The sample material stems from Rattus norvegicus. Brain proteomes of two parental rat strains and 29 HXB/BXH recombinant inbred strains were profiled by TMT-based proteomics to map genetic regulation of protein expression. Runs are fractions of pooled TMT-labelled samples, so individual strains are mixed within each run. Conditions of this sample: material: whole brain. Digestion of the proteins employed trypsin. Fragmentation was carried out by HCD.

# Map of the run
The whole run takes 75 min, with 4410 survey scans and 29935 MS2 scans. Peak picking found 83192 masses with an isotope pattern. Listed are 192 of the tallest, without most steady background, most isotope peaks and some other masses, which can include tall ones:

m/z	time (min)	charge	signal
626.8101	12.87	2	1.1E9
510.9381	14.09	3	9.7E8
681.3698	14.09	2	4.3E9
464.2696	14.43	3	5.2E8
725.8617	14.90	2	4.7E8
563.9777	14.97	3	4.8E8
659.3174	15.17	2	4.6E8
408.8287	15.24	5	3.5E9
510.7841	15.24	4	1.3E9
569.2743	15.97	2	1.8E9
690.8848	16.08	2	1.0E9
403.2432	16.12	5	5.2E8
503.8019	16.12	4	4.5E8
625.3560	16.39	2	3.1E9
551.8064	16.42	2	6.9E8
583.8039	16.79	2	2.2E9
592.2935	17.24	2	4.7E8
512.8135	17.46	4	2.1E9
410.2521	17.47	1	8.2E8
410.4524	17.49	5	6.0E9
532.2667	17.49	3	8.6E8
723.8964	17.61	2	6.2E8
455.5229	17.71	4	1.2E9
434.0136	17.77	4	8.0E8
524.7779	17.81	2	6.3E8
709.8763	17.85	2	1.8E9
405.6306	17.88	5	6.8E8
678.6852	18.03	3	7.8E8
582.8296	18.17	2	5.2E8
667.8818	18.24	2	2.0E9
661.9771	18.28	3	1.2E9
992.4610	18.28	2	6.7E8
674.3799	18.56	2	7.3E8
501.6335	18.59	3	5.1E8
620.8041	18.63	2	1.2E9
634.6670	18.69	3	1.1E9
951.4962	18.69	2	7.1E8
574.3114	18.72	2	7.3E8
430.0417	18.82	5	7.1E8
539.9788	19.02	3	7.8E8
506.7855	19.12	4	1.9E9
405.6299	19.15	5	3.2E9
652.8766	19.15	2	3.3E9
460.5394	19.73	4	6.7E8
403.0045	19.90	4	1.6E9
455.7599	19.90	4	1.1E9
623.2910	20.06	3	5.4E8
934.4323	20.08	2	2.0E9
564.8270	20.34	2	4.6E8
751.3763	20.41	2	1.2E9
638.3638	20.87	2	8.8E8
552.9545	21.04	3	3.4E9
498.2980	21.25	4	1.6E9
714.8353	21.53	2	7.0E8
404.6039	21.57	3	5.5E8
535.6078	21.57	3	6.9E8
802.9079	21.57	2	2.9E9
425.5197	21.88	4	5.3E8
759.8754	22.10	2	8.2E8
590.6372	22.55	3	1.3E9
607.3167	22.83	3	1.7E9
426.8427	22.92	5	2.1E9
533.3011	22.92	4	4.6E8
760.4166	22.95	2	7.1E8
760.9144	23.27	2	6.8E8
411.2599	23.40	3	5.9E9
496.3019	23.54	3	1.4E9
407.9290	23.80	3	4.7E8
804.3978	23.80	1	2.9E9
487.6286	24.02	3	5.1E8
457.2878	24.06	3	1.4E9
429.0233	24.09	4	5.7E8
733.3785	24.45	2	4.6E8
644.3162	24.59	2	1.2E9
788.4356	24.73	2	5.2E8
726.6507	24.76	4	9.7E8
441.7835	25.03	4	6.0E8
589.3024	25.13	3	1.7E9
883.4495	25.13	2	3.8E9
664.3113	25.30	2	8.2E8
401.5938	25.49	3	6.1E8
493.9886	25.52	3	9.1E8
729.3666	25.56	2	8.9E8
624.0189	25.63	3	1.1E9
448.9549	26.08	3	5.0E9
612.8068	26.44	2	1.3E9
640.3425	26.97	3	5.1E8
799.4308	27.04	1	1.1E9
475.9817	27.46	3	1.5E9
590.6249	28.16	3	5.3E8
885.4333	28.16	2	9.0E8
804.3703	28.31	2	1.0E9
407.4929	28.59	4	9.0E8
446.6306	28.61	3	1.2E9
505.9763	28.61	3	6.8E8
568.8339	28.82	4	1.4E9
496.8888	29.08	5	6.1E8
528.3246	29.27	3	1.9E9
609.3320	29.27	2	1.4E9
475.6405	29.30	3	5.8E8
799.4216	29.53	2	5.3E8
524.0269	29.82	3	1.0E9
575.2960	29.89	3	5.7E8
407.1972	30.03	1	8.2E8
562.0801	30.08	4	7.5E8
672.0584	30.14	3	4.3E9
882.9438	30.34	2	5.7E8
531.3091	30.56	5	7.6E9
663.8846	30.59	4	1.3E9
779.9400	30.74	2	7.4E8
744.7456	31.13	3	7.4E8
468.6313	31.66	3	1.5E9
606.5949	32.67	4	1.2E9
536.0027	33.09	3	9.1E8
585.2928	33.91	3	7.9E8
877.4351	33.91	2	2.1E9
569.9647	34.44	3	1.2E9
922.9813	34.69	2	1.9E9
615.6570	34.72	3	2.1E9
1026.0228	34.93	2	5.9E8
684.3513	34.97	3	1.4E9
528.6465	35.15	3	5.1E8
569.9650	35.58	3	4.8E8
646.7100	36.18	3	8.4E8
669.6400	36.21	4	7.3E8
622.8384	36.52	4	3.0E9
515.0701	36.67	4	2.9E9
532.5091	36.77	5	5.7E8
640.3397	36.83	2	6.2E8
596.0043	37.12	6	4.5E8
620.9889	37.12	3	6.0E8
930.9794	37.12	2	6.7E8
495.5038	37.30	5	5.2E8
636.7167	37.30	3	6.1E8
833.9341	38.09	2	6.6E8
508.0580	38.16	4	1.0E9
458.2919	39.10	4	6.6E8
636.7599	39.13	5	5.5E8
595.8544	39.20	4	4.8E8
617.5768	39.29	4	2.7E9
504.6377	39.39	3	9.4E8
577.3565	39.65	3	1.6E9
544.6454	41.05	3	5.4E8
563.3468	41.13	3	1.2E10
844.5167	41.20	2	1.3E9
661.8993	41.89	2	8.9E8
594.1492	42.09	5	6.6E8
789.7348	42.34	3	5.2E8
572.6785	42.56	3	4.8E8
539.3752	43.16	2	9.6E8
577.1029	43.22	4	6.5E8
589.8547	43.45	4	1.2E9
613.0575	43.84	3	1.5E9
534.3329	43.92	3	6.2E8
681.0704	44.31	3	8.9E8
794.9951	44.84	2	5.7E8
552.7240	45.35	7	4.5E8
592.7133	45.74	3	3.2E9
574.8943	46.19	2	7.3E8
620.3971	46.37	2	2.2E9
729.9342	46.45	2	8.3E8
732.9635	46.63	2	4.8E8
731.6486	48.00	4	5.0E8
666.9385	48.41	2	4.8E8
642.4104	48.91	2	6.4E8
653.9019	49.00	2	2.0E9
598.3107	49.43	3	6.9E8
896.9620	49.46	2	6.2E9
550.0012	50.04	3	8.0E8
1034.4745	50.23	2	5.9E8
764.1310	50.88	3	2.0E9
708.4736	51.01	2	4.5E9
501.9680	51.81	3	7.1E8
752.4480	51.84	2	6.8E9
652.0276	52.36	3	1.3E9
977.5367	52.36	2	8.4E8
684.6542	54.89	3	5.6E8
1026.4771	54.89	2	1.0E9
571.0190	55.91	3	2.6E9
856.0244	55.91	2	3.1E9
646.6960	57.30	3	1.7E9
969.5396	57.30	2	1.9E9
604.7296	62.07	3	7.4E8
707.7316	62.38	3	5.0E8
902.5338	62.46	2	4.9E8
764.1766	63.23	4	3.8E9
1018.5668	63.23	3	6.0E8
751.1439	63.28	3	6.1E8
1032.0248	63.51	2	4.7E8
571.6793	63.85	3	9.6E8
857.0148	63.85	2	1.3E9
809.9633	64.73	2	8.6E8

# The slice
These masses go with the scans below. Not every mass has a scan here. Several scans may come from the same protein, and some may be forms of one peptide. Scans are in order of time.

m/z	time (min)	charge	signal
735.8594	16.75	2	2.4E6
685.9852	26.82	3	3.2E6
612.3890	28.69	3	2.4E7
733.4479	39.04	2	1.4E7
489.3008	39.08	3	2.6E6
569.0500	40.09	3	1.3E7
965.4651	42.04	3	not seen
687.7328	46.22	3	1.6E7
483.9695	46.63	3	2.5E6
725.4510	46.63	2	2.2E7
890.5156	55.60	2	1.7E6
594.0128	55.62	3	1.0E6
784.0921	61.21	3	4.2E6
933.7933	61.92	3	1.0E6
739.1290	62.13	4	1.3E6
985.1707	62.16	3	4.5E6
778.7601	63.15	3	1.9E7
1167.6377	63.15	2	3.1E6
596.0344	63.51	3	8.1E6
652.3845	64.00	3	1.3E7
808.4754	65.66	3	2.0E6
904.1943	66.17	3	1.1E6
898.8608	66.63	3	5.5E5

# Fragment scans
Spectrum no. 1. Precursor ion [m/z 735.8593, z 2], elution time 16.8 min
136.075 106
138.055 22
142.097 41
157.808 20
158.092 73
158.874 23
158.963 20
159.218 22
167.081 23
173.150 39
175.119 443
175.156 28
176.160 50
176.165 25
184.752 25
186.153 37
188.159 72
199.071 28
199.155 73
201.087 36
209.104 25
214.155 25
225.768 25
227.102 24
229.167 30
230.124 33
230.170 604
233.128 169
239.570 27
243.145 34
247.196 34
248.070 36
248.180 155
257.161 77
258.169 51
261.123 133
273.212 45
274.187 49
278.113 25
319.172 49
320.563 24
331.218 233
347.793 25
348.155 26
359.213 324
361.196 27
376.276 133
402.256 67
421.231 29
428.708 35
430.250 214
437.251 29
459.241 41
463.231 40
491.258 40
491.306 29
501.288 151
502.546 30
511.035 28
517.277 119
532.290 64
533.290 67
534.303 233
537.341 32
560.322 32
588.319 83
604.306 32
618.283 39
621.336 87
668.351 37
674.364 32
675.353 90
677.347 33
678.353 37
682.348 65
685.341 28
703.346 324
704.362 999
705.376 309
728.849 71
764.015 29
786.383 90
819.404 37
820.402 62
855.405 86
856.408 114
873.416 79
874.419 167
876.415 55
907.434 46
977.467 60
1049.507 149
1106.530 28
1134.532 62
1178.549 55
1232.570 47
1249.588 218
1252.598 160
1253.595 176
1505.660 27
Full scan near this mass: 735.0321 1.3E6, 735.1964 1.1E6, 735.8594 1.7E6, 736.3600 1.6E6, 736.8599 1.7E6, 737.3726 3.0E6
Assigned peaks: 136.075 Imm-Y; 158.092 y(1)-NH3; 175.119 y(1); 230.170 tag ion; 257.161 y(2)-NH3; 274.187 y(2); 331.218 a(1); 348.155 internal SPY; 359.213 b(1); 402.256 a(2); 430.250 b(2); 437.251 y(3); 501.288 b(3); 517.277 y(4)-NH3; 534.303 y(4); 560.322 a(4); 588.319 b(4); 604.306 y(5)-NH3; 621.336 y(5); 675.353 a(5); 685.341 b(5)-H2O; 703.346 b(5); 786.383 b(6)-CH4SO; 819.404 y(7)-CH4SO; 873.416 b(7)-CH4SO; 977.467 y(9)-CH4SO
Candidates, best first:
1) [TMT6plex]-EAASDM[Oxidation]SPYVR | near certain, 99%
Protein: AP-3 complex subunit beta (Ap3b2, A0ABK0LE23)

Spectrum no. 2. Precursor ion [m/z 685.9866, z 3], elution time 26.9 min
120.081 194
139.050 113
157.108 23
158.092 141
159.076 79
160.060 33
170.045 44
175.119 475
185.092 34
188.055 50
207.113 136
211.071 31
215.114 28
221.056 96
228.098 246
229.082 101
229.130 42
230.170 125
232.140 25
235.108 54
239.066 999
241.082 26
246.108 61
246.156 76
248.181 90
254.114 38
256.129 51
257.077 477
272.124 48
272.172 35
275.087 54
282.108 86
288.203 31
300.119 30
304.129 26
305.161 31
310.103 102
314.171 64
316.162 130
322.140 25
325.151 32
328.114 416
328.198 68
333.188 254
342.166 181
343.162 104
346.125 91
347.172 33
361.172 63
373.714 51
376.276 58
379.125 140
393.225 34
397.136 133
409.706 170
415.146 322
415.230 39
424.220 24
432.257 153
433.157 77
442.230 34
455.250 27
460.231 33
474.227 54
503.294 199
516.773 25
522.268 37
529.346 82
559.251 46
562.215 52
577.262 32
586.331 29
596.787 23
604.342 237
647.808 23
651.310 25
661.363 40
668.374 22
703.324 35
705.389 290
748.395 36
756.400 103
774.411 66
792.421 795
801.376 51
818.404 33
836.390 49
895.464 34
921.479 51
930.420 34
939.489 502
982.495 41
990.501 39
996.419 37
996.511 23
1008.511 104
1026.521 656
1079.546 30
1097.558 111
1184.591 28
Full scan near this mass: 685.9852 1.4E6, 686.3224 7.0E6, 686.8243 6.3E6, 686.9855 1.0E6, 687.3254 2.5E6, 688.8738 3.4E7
Assigned peaks: 120.081 Imm-F; 157.108 y(1)-H2O; 158.092 y(1)-NH3; 175.119 y(1); 230.170 tag ion; 305.161 y(2)-NH3; 393.225 y(3); 409.706 b(5)(2+); 474.227 b(6)(2+); 522.268 y(4); 651.310 y(5); 703.324 b(10)(2+); 801.376 b(5)-NH3; 818.404 b(5); 836.390 y(7); 930.420 b(6)-NH3; 996.419 y(8)
Candidates, best first:
1) [TMT6plex]-MREGDELC[Carbamidomethyl]GQEEAFR | very likely, 90%
Protein: Nitric oxide synthase 1 (Nos1, P29476)

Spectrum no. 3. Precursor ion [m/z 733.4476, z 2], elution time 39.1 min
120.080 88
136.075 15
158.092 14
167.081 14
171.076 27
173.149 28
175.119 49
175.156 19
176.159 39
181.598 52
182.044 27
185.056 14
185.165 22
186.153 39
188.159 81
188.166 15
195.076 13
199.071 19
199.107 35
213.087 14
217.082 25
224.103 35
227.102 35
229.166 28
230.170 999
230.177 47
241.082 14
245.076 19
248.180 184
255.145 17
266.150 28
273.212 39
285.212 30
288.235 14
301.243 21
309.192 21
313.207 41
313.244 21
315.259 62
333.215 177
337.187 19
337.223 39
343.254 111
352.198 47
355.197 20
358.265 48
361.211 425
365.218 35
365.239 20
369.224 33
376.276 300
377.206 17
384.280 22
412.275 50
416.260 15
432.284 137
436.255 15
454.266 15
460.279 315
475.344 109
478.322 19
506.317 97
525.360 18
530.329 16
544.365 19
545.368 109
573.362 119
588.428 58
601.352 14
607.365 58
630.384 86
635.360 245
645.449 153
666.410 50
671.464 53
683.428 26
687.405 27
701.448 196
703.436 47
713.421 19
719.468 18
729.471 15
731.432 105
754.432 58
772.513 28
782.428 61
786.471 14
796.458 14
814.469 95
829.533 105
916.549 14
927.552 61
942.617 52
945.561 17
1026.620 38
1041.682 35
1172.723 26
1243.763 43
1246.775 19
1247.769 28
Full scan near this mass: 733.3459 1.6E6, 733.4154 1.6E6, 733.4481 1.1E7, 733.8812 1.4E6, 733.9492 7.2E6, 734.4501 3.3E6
Assigned peaks: 230.170 tag ion; 333.215 a(1); 358.265 y(1)-H2O; 361.211 b(1); 376.276 y(1); 432.284 a(2); 460.279 b(2); 475.344 y(2); 545.368 a(3); 573.362 b(3); 588.428 y(3); 630.384 b(4); 671.464 y(4)-CH4SO; 701.448 prec-CH4SO(2+); 703.436 a(5); 713.421 b(5)-H2O; 731.432 b(5); 772.513 y(5)-CH4SO; 814.469 b(6)-CH4SO; 829.533 y(6)-CH4SO; 927.552 b(7)-CH4SO; 942.617 y(7)-CH4SO; 1026.620 b(8)-CH4SO; 1041.682 y(8)-CH4SO
Candidates, best first:
1) [TMT6plex]-MVIGTM[Oxidation]LVK[TMT6plex] | near certain, 99%
Protein: AP-3 complex subunit beta (Ap3b2, A0ABK0LE23)

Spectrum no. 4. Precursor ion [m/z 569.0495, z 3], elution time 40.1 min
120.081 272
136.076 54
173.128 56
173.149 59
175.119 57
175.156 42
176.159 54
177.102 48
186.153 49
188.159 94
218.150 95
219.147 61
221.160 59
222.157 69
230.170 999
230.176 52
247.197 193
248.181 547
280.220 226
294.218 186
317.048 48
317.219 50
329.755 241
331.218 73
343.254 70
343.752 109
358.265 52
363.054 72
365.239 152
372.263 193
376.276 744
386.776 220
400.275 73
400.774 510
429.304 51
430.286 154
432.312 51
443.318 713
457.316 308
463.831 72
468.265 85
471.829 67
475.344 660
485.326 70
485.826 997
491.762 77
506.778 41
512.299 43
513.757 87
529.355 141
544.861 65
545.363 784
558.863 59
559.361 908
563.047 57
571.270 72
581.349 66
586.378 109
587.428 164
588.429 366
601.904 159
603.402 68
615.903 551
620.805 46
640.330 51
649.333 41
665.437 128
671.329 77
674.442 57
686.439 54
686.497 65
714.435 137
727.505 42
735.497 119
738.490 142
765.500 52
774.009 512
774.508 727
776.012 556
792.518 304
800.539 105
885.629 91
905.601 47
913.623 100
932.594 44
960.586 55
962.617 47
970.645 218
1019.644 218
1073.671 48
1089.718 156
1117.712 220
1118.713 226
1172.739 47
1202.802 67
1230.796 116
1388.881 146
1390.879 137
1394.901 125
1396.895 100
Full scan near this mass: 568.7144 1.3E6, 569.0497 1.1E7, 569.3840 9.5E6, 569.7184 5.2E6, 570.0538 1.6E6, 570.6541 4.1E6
Assigned peaks: 120.081 Imm-F; 230.170 tag ion; 294.218 b(1)(2+); 343.752 b(2)(2+); 358.265 y(1)-H2O; 372.263 b(3)(2+); 376.276 y(1); 400.774 b(4)(2+); 457.316 b(5)(2+); 475.344 y(2); 485.826 b(6)(2+); 559.361 b(7)(2+); 563.047 prec-H2O(3+); 587.428 b(1); 588.429 y(3); 615.903 b(8)(2+); 665.437 b(9)(2+); 686.497 b(2); 735.497 y(4); 792.518 y(5); 800.539 b(4); 885.629 a(5); 905.601 y(6); 913.623 b(5); 962.617 y(7); 970.645 b(6); 1019.644 y(8); 1089.718 a(7); 1117.712 b(7); 1118.713 y(9); 1202.802 a(8); 1230.796 b(8)
Candidates, best first:
1) [TMT6plex]-K[TMT6plex]VGGLGFLVK[TMT6plex] | near certain, 99%
Protein: Nitric oxide synthase 1 (Nos1, P29476)

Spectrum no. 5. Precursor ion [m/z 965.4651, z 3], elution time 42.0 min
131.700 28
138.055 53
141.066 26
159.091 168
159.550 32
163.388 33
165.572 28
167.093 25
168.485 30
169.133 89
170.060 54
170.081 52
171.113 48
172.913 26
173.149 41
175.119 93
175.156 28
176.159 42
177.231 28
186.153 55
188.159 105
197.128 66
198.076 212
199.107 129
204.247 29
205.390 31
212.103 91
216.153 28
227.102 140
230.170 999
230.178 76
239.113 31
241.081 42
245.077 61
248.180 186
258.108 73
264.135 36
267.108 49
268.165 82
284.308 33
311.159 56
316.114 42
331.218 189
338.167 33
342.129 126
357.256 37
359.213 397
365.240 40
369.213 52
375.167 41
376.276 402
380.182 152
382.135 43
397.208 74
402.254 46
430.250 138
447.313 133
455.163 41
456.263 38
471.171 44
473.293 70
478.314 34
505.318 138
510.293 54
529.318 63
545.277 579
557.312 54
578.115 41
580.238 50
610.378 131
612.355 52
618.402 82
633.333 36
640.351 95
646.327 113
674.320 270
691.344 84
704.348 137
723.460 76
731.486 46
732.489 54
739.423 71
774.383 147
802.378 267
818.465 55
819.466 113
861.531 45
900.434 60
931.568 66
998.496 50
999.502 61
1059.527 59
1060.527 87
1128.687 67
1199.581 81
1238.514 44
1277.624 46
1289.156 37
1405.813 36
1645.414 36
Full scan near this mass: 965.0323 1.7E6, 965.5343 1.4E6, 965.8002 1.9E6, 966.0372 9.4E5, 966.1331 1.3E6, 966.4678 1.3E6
Assigned peaks: 159.091 Imm-W; 230.170 tag ion; 331.218 a(1); 359.213 b(1); 376.276 y(1); 447.313 y(2); 456.263 b(2); 529.318 a(3); 557.312 b(3); 610.378 y(3); 640.351 b(4)-CH4SO; 704.348 b(4); 723.460 y(4); 739.423 b(5)-CH4SO
Candidates, best first:
1) [TMT6plex]-EPTM[Oxidation]VWQEDPEPEDENLYAK[TMT6plex] | very likely, 90%
Protein: NADH dehydrogenase [ubiquinone] 1 beta subcomplex subunit 11, mitochondrial (Ndufb11, A6JZT7)
Looks chimeric with: [TMT6plex]-EADEQPVAELIEK[TMT6plex], 2+, precursor 965.03. Ions: 430.250 b(2); 505.318 y(2); 545.277 b(3); 618.402 y(3); 674.320 b(4); 731.486 y(4); 802.378 b(5); 931.568 y(6); 998.496 b(7)

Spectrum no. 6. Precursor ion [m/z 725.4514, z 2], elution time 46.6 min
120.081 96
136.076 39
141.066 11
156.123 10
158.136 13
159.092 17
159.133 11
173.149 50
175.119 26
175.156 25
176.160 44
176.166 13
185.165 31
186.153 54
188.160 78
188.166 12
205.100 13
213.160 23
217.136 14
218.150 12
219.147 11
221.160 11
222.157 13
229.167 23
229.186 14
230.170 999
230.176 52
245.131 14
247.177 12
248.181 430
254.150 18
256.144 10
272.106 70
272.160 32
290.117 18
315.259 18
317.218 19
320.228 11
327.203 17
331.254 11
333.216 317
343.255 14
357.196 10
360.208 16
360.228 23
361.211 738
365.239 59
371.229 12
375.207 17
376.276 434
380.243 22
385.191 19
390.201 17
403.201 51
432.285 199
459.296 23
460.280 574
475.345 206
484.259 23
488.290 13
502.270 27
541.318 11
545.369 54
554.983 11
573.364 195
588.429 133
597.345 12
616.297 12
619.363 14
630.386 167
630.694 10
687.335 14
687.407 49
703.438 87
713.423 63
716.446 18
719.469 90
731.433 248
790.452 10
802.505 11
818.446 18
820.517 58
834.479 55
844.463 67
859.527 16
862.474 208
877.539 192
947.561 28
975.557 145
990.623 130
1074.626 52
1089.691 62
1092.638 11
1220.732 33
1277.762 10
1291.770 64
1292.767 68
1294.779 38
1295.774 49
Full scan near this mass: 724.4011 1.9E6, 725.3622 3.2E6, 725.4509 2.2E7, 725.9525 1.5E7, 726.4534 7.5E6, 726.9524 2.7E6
Against scan 3, the neutral mass is about 15.99 Da lighter. Recurring here: that scan's b(1), b(2), b(3), b(4), b(5), y(1), y(2) and y(3).
Assigned peaks: 185.165 internal VI-CO; 213.160 internal VI; 217.136 internal ML-CO; 230.170 tag ion; 245.131 internal ML; 254.150 internal IGT-H2O; 272.106 internal GTM-H2O; 272.160 internal IGT; 290.117 internal GTM; 333.216 a(1); 361.211 b(1); 371.229 internal VIGT; 376.276 y(1); 403.201 internal IGTM; 432.285 a(2); 460.280 b(2); 475.345 y(2); 545.369 a(3); 573.364 b(3); 588.429 y(3); 630.386 b(4); 703.438 a(5); 713.423 b(5)-H2O; 716.446 prec-H2O(2+); 719.469 y(4); 731.433 b(5); 802.505 y(5)-H2O; 820.517 y(5); 834.479 a(6); 844.463 b(6)-H2O; 859.527 y(6)-H2O; 862.474 b(6); 877.539 y(6); 947.561 a(7); 975.557 b(7); 990.623 y(7); 1074.626 b(8); 1089.691 y(8)
Candidates, best first:
1) [TMT6plex]-MVIGTMLVK[TMT6plex] | near certain, 99%
Protein: AP-3 complex subunit beta (Ap3b2, A0ABK0LE23)

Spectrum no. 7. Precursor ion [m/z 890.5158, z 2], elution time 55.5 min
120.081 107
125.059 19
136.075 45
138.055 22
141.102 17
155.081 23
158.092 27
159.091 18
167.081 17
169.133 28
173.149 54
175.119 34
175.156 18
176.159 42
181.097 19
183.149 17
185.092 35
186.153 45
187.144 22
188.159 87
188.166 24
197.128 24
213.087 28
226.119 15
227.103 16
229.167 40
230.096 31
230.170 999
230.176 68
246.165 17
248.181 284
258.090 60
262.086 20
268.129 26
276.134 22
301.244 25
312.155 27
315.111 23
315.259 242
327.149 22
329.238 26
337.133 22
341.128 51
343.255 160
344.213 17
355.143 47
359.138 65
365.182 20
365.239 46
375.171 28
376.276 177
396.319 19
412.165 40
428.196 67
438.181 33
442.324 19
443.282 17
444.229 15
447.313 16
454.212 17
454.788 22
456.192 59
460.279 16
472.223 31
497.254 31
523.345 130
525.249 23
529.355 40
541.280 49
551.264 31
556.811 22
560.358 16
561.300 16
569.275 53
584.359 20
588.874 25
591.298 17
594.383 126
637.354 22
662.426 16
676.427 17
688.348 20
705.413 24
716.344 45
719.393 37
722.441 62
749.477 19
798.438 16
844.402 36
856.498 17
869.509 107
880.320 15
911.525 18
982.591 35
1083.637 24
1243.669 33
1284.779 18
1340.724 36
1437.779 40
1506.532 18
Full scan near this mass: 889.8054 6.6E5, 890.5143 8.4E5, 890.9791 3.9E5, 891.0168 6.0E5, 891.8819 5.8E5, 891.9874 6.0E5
Assigned peaks: 120.081 Imm-F; 230.170 tag ion; 315.259 a(1); 341.128 internal PC[Carbamidomethyl]T-H2O; 343.255 b(1); 355.143 internal PPC[Carbamidomethyl]; 359.138 internal PC[Carbamidomethyl]T; 375.171 internal C[Carbamidomethyl]TI; 376.276 y(1); 456.192 internal PPC[Carbamidomethyl]T; 472.223 internal PC[Carbamidomethyl]TI; 523.345 y(2); 569.275 internal PPC[Carbamidomethyl]TI; 594.383 y(3); 705.413 y(4)-NH3; 716.344 internal PPC[Carbamidomethyl]TIF; 719.393 y(10)(2+); 722.441 y(4); 798.438 b(5); 869.509 y(5); 911.525 b(6); 982.591 y(6); 1083.637 y(7); 1243.669 y(8); 1340.724 y(9); 1437.779 y(10)
Candidates, best first:
1) [TMT6plex]-LPPC[Carbamidomethyl]TIFQAFK[TMT6plex] | near certain, 99%
Protein: Nitric oxide synthase 1 (Nos1, P29476)

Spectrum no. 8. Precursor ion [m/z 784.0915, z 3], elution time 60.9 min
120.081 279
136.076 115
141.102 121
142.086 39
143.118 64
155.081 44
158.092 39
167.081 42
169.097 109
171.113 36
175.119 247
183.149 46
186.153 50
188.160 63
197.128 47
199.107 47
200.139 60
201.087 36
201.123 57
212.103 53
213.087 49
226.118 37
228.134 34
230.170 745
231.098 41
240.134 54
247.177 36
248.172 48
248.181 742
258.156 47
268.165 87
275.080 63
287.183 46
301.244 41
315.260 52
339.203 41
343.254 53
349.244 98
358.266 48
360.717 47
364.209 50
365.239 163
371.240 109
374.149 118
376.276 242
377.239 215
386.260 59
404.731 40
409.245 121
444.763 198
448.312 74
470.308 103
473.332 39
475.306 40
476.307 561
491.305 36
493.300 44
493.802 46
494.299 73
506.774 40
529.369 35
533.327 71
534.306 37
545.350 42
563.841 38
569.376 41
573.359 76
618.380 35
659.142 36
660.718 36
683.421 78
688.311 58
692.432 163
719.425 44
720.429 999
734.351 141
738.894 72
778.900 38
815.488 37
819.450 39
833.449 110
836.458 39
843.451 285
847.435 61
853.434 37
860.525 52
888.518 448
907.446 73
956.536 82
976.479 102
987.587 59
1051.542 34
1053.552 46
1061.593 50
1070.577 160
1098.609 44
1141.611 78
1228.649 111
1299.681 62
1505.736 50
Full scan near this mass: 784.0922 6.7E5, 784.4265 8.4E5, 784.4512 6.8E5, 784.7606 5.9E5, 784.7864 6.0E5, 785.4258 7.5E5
Assigned peaks: 120.081 Imm-F; 158.092 y(1)-NH3; 175.119 y(1); 230.170 tag ion; 258.156 y(2)-CH4SO; 268.165 internal PAV; 339.203 internal PAVA; 349.244 a(1); 371.240 y(3)-CH4SO; 374.149 internal C[Carbamidomethyl]NV; 377.239 b(1); 448.312 a(2); 470.308 y(4)-CH4SO; 476.307 b(2); 534.306 y(4); 569.376 y(5)-CH4SO; 573.359 b(3); 683.421 y(6)-CH4SO; 692.432 a(4); 720.429 b(4); 843.451 y(7)-CH4SO; 860.525 a(6); 888.518 b(6); 907.446 y(7); 956.536 y(8)-CH4SO; 987.587 b(7); 1070.577 y(9)-CH4SO; 1141.611 y(10)-CH4SO; 1228.649 y(11)-CH4SO; 1299.681 y(12)-CH4SO
Candidates, best first:
1) [TMT6plex]-FVPFPAVASANIC[Carbamidomethyl]NVVLM[Oxidation]R | near certain, 99%
Protein: Sideroflexin-5 (Sfxn5, Q8CFD0)

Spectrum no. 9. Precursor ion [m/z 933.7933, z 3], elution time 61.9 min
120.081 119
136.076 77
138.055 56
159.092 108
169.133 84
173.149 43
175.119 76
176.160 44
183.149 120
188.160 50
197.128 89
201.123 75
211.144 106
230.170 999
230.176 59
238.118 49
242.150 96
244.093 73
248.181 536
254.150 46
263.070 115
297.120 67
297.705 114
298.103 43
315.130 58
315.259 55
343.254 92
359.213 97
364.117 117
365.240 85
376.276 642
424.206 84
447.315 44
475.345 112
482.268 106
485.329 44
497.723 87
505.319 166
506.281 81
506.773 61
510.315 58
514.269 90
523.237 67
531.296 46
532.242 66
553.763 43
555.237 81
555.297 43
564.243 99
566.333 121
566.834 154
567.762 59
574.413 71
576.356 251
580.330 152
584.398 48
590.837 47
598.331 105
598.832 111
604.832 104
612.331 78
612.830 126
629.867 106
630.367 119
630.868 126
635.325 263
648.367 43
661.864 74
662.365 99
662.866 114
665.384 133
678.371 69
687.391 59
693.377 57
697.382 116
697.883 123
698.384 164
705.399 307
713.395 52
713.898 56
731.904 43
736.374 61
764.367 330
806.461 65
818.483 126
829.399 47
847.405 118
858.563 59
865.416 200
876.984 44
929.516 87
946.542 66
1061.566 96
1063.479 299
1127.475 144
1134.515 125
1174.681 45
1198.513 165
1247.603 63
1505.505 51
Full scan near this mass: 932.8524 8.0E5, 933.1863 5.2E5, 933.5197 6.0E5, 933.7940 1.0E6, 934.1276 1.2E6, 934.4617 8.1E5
Assigned peaks: 120.081 Imm-F; 230.170 tag ion; 315.130 internal QAD; 359.213 b(1); 364.117 internal TM[Oxidation]D; 376.276 y(1); 505.319 y(2); 506.281 b(2); 576.356 y(3); 635.325 b(3); 687.391 y(4)-H2O; 705.399 y(4); 736.374 y(11)-NH3(2+); 764.367 b(4); 818.483 y(5); 847.405 b(5)-H2O; 865.416 b(5); 929.516 y(6)-NH3; 946.542 y(6); 1061.566 y(7); 1063.479 b(7)-CH4SO; 1127.475 b(7); 1134.515 b(8)-CH4SO; 1198.513 b(8); 1247.603 b(9)-CH4SO
Candidates, best first:
1) [TMT6plex]-EFEETM[Oxidation]DALQADIDQLEAEK[TMT6plex] | near certain, 99%
Protein: Dynactin subunit 1 (Dctn1, P28023)

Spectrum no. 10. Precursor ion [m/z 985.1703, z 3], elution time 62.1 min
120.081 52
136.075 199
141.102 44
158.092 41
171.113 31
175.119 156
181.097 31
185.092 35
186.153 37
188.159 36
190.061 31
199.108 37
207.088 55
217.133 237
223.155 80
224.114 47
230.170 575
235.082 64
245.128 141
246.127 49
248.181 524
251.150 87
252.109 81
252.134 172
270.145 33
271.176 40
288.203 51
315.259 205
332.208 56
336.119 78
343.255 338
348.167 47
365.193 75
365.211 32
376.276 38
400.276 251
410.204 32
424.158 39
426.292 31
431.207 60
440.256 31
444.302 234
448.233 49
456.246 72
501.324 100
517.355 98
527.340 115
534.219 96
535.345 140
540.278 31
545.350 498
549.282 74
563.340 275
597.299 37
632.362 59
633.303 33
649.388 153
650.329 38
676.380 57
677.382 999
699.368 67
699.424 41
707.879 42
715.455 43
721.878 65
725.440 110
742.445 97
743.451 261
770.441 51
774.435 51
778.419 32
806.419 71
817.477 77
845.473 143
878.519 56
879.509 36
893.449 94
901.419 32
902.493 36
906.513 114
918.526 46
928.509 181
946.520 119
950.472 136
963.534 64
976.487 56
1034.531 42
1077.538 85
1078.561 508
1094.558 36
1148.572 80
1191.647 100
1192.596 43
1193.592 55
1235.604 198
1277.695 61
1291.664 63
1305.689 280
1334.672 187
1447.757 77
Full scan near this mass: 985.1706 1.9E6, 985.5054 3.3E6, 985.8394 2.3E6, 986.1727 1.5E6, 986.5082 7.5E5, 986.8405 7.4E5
Assigned peaks: 136.075 Imm-Y; 158.092 y(1)-NH3; 175.119 y(1); 230.170 tag ion; 271.176 y(2)-NH3; 288.203 y(2); 315.259 a(1); 336.119 internal YGD; 343.255 b(1); 365.193 internal LNH; 426.292 b(2)-H2O; 431.207 y(3)-NH3; 444.302 b(2); 448.233 y(3); 517.355 a(3); 527.340 b(3)-H2O; 534.219 internal PTYGD; 545.350 b(3); 549.282 y(4); 633.303 y(5)-NH3; 650.329 y(5); 715.455 a(5); 721.878 b(11)(2+); 725.440 b(5)-H2O; 743.451 b(5); 778.419 b(12)(2+); 806.419 y(7); 878.519 a(6); 893.449 y(8); 906.513 b(6); 963.534 b(7); 976.487 y(9)-CH4SO; 1077.538 y(10)-CH4SO; 1078.561 b(8); 1148.572 y(11)-CH4SO; 1191.647 b(9); 1235.604 y(12)-CH4SO; 1277.695 a(10); 1305.689 b(10); 1334.672 y(13)-CH4SO; 1447.757 y(14)-CH4SO
Candidates, best first:
1) [TMT6plex]-LTTPTYGDLNHLVSATM[Oxidation]SGVTTC[Carbamidomethyl]LR | near certain, 99%
Protein: Tubulin beta-5 chain (Tubb5, P69897) (or a close relative)

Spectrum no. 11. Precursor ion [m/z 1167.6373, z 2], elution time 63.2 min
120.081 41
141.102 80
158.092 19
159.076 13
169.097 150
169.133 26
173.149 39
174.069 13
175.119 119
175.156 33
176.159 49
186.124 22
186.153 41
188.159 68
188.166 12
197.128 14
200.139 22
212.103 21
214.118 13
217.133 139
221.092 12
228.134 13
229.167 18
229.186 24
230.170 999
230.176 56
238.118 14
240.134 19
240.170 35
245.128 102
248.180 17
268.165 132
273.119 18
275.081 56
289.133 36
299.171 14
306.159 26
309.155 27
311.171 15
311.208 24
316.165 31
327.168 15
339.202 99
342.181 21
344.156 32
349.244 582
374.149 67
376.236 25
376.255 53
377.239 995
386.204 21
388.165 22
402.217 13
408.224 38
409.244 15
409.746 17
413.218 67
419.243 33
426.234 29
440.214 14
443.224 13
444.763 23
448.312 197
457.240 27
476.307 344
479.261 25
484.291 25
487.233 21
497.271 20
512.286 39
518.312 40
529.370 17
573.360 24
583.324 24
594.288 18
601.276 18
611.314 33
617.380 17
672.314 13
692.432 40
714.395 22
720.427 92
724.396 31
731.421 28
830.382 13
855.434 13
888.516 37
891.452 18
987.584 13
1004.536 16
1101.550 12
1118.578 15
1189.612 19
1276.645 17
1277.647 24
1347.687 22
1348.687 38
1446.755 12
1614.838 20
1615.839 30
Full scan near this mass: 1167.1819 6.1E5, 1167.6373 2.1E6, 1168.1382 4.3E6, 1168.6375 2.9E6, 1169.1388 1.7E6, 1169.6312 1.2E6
Relative to scan 8, this peptide measures about 15.99 Da lighter. The peaks in common include that scan's b(1), b(2), b(3), b(4), b(6), b(7) and y(1). Shifted by that mass: that scan's y(4) to 518.312, y(7) to 891.452.
Assigned peaks: 120.081 Imm-F; 141.102 internal PA-CO; 158.092 y(1)-NH3; 159.076 internal AS; 169.097 internal PA; 169.133 internal VP-CO; 175.119 y(1); 186.124 internal NV-CO; 197.128 internal VP; 200.139 internal NI-CO; 214.118 internal NV; 217.133 internal PF-CO; 228.134 internal NI; 230.170 tag ion; 245.128 internal PF; 268.165 internal PAV; 273.119 internal SAN; 275.081 internal C[Carbamidomethyl]N; 289.133 y(2)-NH3; 299.171 internal ANI; 306.159 y(2); 316.165 internal FPA; 339.202 internal PAVA; 342.181 internal PFP; 344.156 internal ASAN; 349.244 a(1); 374.149 internal C[Carbamidomethyl]NV; 377.239 b(1); 386.204 internal SANI; 388.165 internal NIC[Carbamidomethyl]; 402.217 y(3)-NH3; 413.218 internal PFPA; 419.243 y(3); 426.234 internal PAVAS; 448.312 a(2); 476.307 b(2); 487.233 internal IC[Carbamidomethyl]NV; 497.271 internal PAVASA; 512.286 internal PFPAV; 518.312 y(4); 573.360 b(3); 583.324 internal PFPAVA; 617.380 y(5); 692.432 a(4); 714.395 y(6)-NH3; 720.427 b(4); 731.421 y(6); 888.516 b(6); 891.452 y(7); 987.584 b(7); 1004.536 y(8); 1101.550 y(9)-NH3; 1118.578 y(9); 1189.612 y(10); 1276.645 y(11); 1277.647 y(11) 13C; 1347.687 y(12); 1446.755 y(13); 1614.838 y(15); 1615.839 y(15) 13C
Candidates, best first:
1) [TMT6plex]-FVPFPAVASANIC[Carbamidomethyl]NVVLMR | near certain, 99%
Protein: Sideroflexin-5 (Sfxn5, Q8CFD0)

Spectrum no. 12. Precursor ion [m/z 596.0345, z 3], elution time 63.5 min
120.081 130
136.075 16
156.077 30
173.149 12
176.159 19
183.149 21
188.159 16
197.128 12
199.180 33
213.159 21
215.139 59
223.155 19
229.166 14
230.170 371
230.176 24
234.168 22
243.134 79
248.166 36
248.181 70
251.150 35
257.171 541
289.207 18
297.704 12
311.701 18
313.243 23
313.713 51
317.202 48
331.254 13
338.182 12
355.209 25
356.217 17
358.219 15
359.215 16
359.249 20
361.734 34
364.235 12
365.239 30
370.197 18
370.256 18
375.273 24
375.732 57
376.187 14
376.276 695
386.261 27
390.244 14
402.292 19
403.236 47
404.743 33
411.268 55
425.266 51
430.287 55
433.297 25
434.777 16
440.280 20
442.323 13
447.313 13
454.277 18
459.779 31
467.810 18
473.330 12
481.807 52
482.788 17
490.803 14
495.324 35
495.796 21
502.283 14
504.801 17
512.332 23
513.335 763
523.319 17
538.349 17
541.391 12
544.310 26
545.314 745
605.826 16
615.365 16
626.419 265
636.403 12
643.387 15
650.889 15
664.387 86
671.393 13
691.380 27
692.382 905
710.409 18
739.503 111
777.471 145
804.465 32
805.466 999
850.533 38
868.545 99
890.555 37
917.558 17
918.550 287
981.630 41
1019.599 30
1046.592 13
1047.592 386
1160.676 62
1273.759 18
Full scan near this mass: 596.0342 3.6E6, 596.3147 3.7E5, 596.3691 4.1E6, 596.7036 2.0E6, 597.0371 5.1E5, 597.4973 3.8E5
Assigned peaks: 120.081 Imm-F; 215.139 internal IE-CO; 223.155 internal LH-CO; 230.170 tag ion; 243.134 internal IE; 251.150 internal LH; 257.171 y(2)(2+); 289.207 a(1); 313.713 y(3)(2+); 317.202 b(1); 356.217 internal LIE; 359.249 y(1)-NH3; 364.235 internal LLH; 370.256 y(4)(2+); 376.187 internal LDF; 376.276 y(1); 402.292 a(2); 430.287 b(2); 434.777 y(5)(2+); 495.324 y(2)-H2O; 513.335 y(2); 545.314 b(3); 626.419 y(3); 664.387 a(4); 692.382 b(4); 739.503 y(4); 777.471 a(5); 805.466 b(5); 850.533 y(5)-H2O; 868.545 y(5); 890.555 a(6); 918.550 b(6); 981.630 y(6); 1019.599 a(7); 1047.592 b(7); 1160.676 b(8); 1273.759 b(9)
Candidates, best first:
1) [TMT6plex]-SLDFLIELLHK[TMT6plex] | near certain, 99%
Protein: Dynactin subunit 1 (Dctn1, P28023)

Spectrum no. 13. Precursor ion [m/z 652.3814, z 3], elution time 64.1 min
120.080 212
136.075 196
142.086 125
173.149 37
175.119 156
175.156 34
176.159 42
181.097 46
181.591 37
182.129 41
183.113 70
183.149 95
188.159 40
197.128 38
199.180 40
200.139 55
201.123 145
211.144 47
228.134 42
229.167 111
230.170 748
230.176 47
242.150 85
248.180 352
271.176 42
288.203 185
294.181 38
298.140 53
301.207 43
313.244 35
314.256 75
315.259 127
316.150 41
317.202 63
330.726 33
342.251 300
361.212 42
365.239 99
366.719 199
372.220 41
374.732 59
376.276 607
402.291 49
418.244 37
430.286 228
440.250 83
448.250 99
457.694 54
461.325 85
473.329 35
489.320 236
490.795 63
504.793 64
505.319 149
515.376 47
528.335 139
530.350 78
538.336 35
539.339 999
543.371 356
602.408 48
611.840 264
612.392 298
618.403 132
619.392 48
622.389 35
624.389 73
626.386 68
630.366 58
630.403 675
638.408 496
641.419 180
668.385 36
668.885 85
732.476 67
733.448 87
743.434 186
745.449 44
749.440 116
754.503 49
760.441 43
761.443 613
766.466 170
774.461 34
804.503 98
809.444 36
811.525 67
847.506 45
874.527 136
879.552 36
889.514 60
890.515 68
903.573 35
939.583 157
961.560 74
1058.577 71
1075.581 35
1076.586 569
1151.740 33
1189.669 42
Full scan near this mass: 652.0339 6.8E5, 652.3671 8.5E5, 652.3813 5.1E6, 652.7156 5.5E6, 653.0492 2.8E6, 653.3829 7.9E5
Assigned peaks: 136.075 Imm-Y; 183.113 internal LS-H2O; 200.139 internal QV-CO; 201.123 internal LS; 228.134 internal QV; 230.170 tag ion; 242.150 internal LQ; 298.140 internal LSD-H2O; 316.150 internal LSD; 317.202 b(1); 376.276 y(1); 402.291 a(2); 430.286 b(2); 515.376 a(3); 539.339 y(2); 543.371 b(3); 602.408 a(4); 612.392 b(4)-H2O; 630.403 b(4); 638.408 y(3); 733.448 a(5); 743.434 b(5)-H2O; 749.440 y(4)-NH3; 761.443 b(5); 766.466 y(4); 874.527 b(6); 879.552 y(5); 961.560 b(7); 1058.577 b(8)-H2O; 1076.586 b(8); 1189.669 b(9)
Candidates, best first:
1) [TMT6plex]-SLLSMLSDLQVYK[TMT6plex] | near certain, 99%
Protein: Cullin-4A (Cul4a, B2RYJ3)

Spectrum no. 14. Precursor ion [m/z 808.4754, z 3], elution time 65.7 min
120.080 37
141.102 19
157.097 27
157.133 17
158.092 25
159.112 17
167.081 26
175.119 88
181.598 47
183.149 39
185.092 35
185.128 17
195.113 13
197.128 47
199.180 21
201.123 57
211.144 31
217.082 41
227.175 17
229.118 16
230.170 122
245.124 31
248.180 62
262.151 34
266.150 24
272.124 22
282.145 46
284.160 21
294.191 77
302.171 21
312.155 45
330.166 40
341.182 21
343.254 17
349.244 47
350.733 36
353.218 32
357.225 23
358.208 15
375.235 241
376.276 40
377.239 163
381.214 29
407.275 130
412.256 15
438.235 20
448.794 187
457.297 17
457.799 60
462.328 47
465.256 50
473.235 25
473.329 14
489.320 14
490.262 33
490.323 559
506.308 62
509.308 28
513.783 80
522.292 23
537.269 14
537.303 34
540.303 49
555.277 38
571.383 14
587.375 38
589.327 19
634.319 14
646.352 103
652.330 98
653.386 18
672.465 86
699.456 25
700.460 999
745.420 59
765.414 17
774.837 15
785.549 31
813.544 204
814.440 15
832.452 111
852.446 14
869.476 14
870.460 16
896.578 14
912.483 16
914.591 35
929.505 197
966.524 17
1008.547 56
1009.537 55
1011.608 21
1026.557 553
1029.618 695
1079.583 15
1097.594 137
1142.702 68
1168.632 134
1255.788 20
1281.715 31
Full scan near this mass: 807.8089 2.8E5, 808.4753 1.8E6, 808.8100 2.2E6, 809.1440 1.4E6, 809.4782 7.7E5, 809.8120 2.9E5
Assigned peaks: 120.080 Imm-F; 157.097 internal VG; 157.133 internal LA-CO; 158.092 y(1)-NH3; 167.081 internal PS-H2O; 175.119 y(1); 183.149 internal LP-CO; 185.092 internal PS; 185.128 internal LA; 195.113 internal PP; 199.180 internal LI-CO; 201.123 internal IS; 211.144 internal LP; 217.082 internal TD; 227.175 internal LI; 229.118 internal DI; 230.170 tag ion; 245.124 y(2)-NH3; 262.151 y(2); 266.150 internal APP; 272.124 internal GVD; 282.145 internal PPS; 284.160 internal PSV; 312.155 internal ITD-H2O; 330.166 internal ITD; 341.182 internal PSVG; 349.244 a(1); 353.218 internal LAAP; 357.225 y(3)-H2O; 358.208 y(3)-NH3; 375.235 y(3); 377.239 b(1); 381.214 internal PPSV; 438.235 internal PPSVG; 462.328 a(2); 465.256 y(9)(2+); 473.235 y(4)-NH3; 490.262 y(4); 490.323 b(2); 513.783 y(10)(2+); 537.303 internal PPSVGV; 540.303 internal PLITD; 555.277 internal PSVGVD; 587.375 b(3); 589.327 y(5); 646.352 y(6); 653.386 internal PLITDI; 672.465 a(4); 700.460 b(4); 745.420 y(7); 785.549 a(5); 813.544 b(5); 814.440 y(8)-H2O; 832.452 y(8); 896.578 b(6)-H2O; 912.483 y(9)-NH3; 914.591 b(6); 929.505 y(9); 1008.547 y(10)-H2O; 1009.537 y(10)-NH3; 1011.608 b(7)-H2O; 1026.557 y(10); 1029.618 b(7); 1079.583 y(11)-H2O; 1097.594 y(11); 1142.702 b(8); 1168.632 y(12); 1255.788 b(9); 1281.715 y(13)
Candidates, best first:
1) [TMT6plex]-FLPLITDILAAPPSVGVDISR | near certain, 99%
Protein: Katanin p80 WD40 repeat-containing subunit B1 (Katnb1, A0A0G2JX20)

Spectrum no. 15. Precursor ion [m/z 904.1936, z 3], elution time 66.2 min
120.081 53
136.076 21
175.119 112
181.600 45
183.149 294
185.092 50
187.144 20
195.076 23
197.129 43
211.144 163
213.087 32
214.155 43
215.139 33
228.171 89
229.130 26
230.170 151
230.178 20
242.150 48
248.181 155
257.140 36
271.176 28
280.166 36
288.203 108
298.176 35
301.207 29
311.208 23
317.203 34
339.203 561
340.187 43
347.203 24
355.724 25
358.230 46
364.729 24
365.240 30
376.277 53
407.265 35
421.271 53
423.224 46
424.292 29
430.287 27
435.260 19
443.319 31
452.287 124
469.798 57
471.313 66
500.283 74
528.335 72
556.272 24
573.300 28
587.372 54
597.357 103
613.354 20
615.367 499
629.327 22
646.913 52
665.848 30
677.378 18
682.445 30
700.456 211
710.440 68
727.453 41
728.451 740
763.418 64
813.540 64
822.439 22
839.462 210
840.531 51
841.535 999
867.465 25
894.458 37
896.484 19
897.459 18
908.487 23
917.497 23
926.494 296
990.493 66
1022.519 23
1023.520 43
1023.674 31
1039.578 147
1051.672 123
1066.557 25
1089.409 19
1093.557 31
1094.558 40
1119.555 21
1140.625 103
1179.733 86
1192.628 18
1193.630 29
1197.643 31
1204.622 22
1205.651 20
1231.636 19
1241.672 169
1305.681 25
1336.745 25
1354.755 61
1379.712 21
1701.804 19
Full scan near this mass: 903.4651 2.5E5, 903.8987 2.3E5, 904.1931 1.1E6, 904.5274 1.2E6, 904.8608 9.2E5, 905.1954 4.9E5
Assigned peaks: 175.119 y(1); 230.170 tag ion; 271.176 y(2)-NH3; 280.166 internal LSP-H2O; 288.203 y(2); 298.176 internal LSP; 301.207 b(1); 339.203 internal PLQ; 340.187 internal PLE; 358.230 b(2); 443.319 a(3); 452.287 internal IPLQ; 471.313 b(3); 500.283 y(4)-CH4SO; 528.335 b(4); 587.372 a(5); 597.357 b(5)-H2O; 615.367 b(5); 629.327 y(5)-CH4SO; 700.456 a(6); 710.440 b(6)-H2O; 728.451 b(6); 813.540 a(7); 839.462 y(7)-CH4SO; 841.535 b(7); 926.494 y(8)-CH4SO; 990.493 y(8); 1023.674 a(9); 1039.578 y(9)-CH4SO; 1051.672 b(9); 1140.625 y(10)-CH4SO; 1179.733 b(10); 1204.622 y(10); 1241.672 y(11)-CH4SO; 1305.681 y(11); 1354.755 y(12)-CH4SO
Candidates, best first:
1) [TMT6plex]-AGLGSIIPLQLLTTLSPLEM[Oxidation]ELR | near certain, 99%
Protein: HECT domain E3 ubiquitin protein ligase 4 (Hectd4, A0A8I5ZZM0)

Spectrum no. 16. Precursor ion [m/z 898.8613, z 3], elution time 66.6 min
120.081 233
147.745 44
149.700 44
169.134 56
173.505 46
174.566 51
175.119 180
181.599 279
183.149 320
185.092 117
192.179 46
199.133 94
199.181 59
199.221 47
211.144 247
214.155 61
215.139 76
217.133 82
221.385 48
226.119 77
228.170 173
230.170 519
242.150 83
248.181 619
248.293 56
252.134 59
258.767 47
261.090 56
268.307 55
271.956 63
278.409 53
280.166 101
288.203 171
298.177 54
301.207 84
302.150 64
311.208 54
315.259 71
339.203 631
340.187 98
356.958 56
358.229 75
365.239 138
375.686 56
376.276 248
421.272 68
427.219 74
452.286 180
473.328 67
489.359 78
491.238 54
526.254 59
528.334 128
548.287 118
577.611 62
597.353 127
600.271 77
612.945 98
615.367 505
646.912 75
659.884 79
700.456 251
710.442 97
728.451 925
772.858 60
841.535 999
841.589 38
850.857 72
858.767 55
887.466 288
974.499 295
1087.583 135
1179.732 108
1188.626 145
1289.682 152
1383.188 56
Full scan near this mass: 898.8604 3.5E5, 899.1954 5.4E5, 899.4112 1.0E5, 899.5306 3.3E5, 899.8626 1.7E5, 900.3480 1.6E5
Compared with scan 15, this peptide measures about 16.00 Da lighter. Shared peaks include that scan's b(2), b(4), b(5), b(6), b(7), b(10), y(1) and y(2). Moved by the same mass: that scan's y(8) to 974.499, y(10) to 1188.626, y(11) to 1289.682.
Assigned peaks: 175.119 y(1); 230.170 tag ion; 280.166 internal LSP-H2O; 288.203 y(2); 298.177 internal LSP; 301.207 b(1); 339.203 internal PLQ; 340.187 internal PLE; 358.229 b(2); 427.219 internal SPLE; 452.286 internal IPLQ; 528.334 b(4); 548.287 y(4); 597.353 b(5)-H2O; 600.271 internal PLEME; 615.367 b(5); 700.456 a(6); 710.442 b(6)-H2O; 728.451 b(6); 841.535 b(7); 887.466 y(7); 974.499 y(8); 1087.583 y(9); 1179.732 b(10); 1188.626 y(10); 1289.682 y(11)
Candidates, best first:
1) [TMT6plex]-AGLGSIIPLQLLTTLSPLEMELR | near certain, 99%
Protein: HECT domain E3 ubiquitin protein ligase 4 (Hectd4, A0A8I5ZZM0)

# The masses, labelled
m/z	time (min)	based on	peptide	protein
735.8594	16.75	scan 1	[TMT6plex]-EAASDM[Oxidation]SPYVR	Ap3b2
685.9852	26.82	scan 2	[TMT6plex]-MREGDELC[Carbamidomethyl]GQEEAFR	Nos1
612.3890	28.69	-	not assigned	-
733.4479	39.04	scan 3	[TMT6plex]-MVIGTM[Oxidation]LVK[TMT6plex]	Ap3b2
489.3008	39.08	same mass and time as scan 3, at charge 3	[TMT6plex]-MVIGTM[Oxidation]LVK[TMT6plex]	Ap3b2
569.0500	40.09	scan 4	[TMT6plex]-K[TMT6plex]VGGLGFLVK[TMT6plex]	Nos1
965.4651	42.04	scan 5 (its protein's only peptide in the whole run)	[TMT6plex]-EPTM[Oxidation]VWQEDPEPEDENLYAK[TMT6plex]	Ndufb11 (rests on one peptide)
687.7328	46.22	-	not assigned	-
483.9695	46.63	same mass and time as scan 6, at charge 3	[TMT6plex]-MVIGTMLVK[TMT6plex]	Ap3b2
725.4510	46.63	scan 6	[TMT6plex]-MVIGTMLVK[TMT6plex]	Ap3b2
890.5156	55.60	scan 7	[TMT6plex]-LPPC[Carbamidomethyl]TIFQAFK[TMT6plex]	Nos1
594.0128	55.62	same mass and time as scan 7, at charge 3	[TMT6plex]-LPPC[Carbamidomethyl]TIFQAFK[TMT6plex]	Nos1
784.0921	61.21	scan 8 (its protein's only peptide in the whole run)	[TMT6plex]-FVPFPAVASANIC[Carbamidomethyl]NVVLM[Oxidation]R	Sfxn5 (rests on one peptide)
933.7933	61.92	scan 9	[TMT6plex]-EFEETM[Oxidation]DALQADIDQLEAEK[TMT6plex]	Dctn1
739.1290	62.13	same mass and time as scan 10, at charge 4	[TMT6plex]-LTTPTYGDLNHLVSATM[Oxidation]SGVTTC[Carbamidomethyl]LR	Tubb5 (or a close relative)
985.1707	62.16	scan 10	[TMT6plex]-LTTPTYGDLNHLVSATM[Oxidation]SGVTTC[Carbamidomethyl]LR	Tubb5 (or a close relative)
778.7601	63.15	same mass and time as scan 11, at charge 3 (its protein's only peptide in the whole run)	[TMT6plex]-FVPFPAVASANIC[Carbamidomethyl]NVVLMR	Sfxn5 (rests on one peptide)
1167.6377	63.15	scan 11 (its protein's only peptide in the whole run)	[TMT6plex]-FVPFPAVASANIC[Carbamidomethyl]NVVLMR	Sfxn5 (rests on one peptide)
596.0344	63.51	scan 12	[TMT6plex]-SLDFLIELLHK[TMT6plex]	Dctn1
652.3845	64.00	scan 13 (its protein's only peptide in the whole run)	[TMT6plex]-SLLSMLSDLQVYK[TMT6plex]	Cul4a (rests on one peptide)
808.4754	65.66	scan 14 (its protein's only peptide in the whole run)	[TMT6plex]-FLPLITDILAAPPSVGVDISR	Katnb1 (rests on one peptide)
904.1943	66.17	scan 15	[TMT6plex]-AGLGSIIPLQLLTTLSPLEM[Oxidation]ELR	Hectd4
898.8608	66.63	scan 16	[TMT6plex]-AGLGSIIPLQLLTTLSPLEMELR	Hectd4

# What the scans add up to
- Scans 1, 3 and 6: 2 peptides of AP-3 complex subunit beta (Ap3b2, A0ABK0LE23). These scans cover residues 195-205 and 1109-1117 of its 1125 residues.
- Scans 2, 4 and 7: 3 peptides of Nitric oxide synthase 1 (Nos1, P29476). These scans cover residues 24-33, 914-928 and 1085-1095 of its 1429 residues.
- Scans 9 and 12: 2 peptides of Dynactin subunit 1 (Dctn1, P28023). These scans cover residues 697-707 and 1010-1029 of its 1280 residues.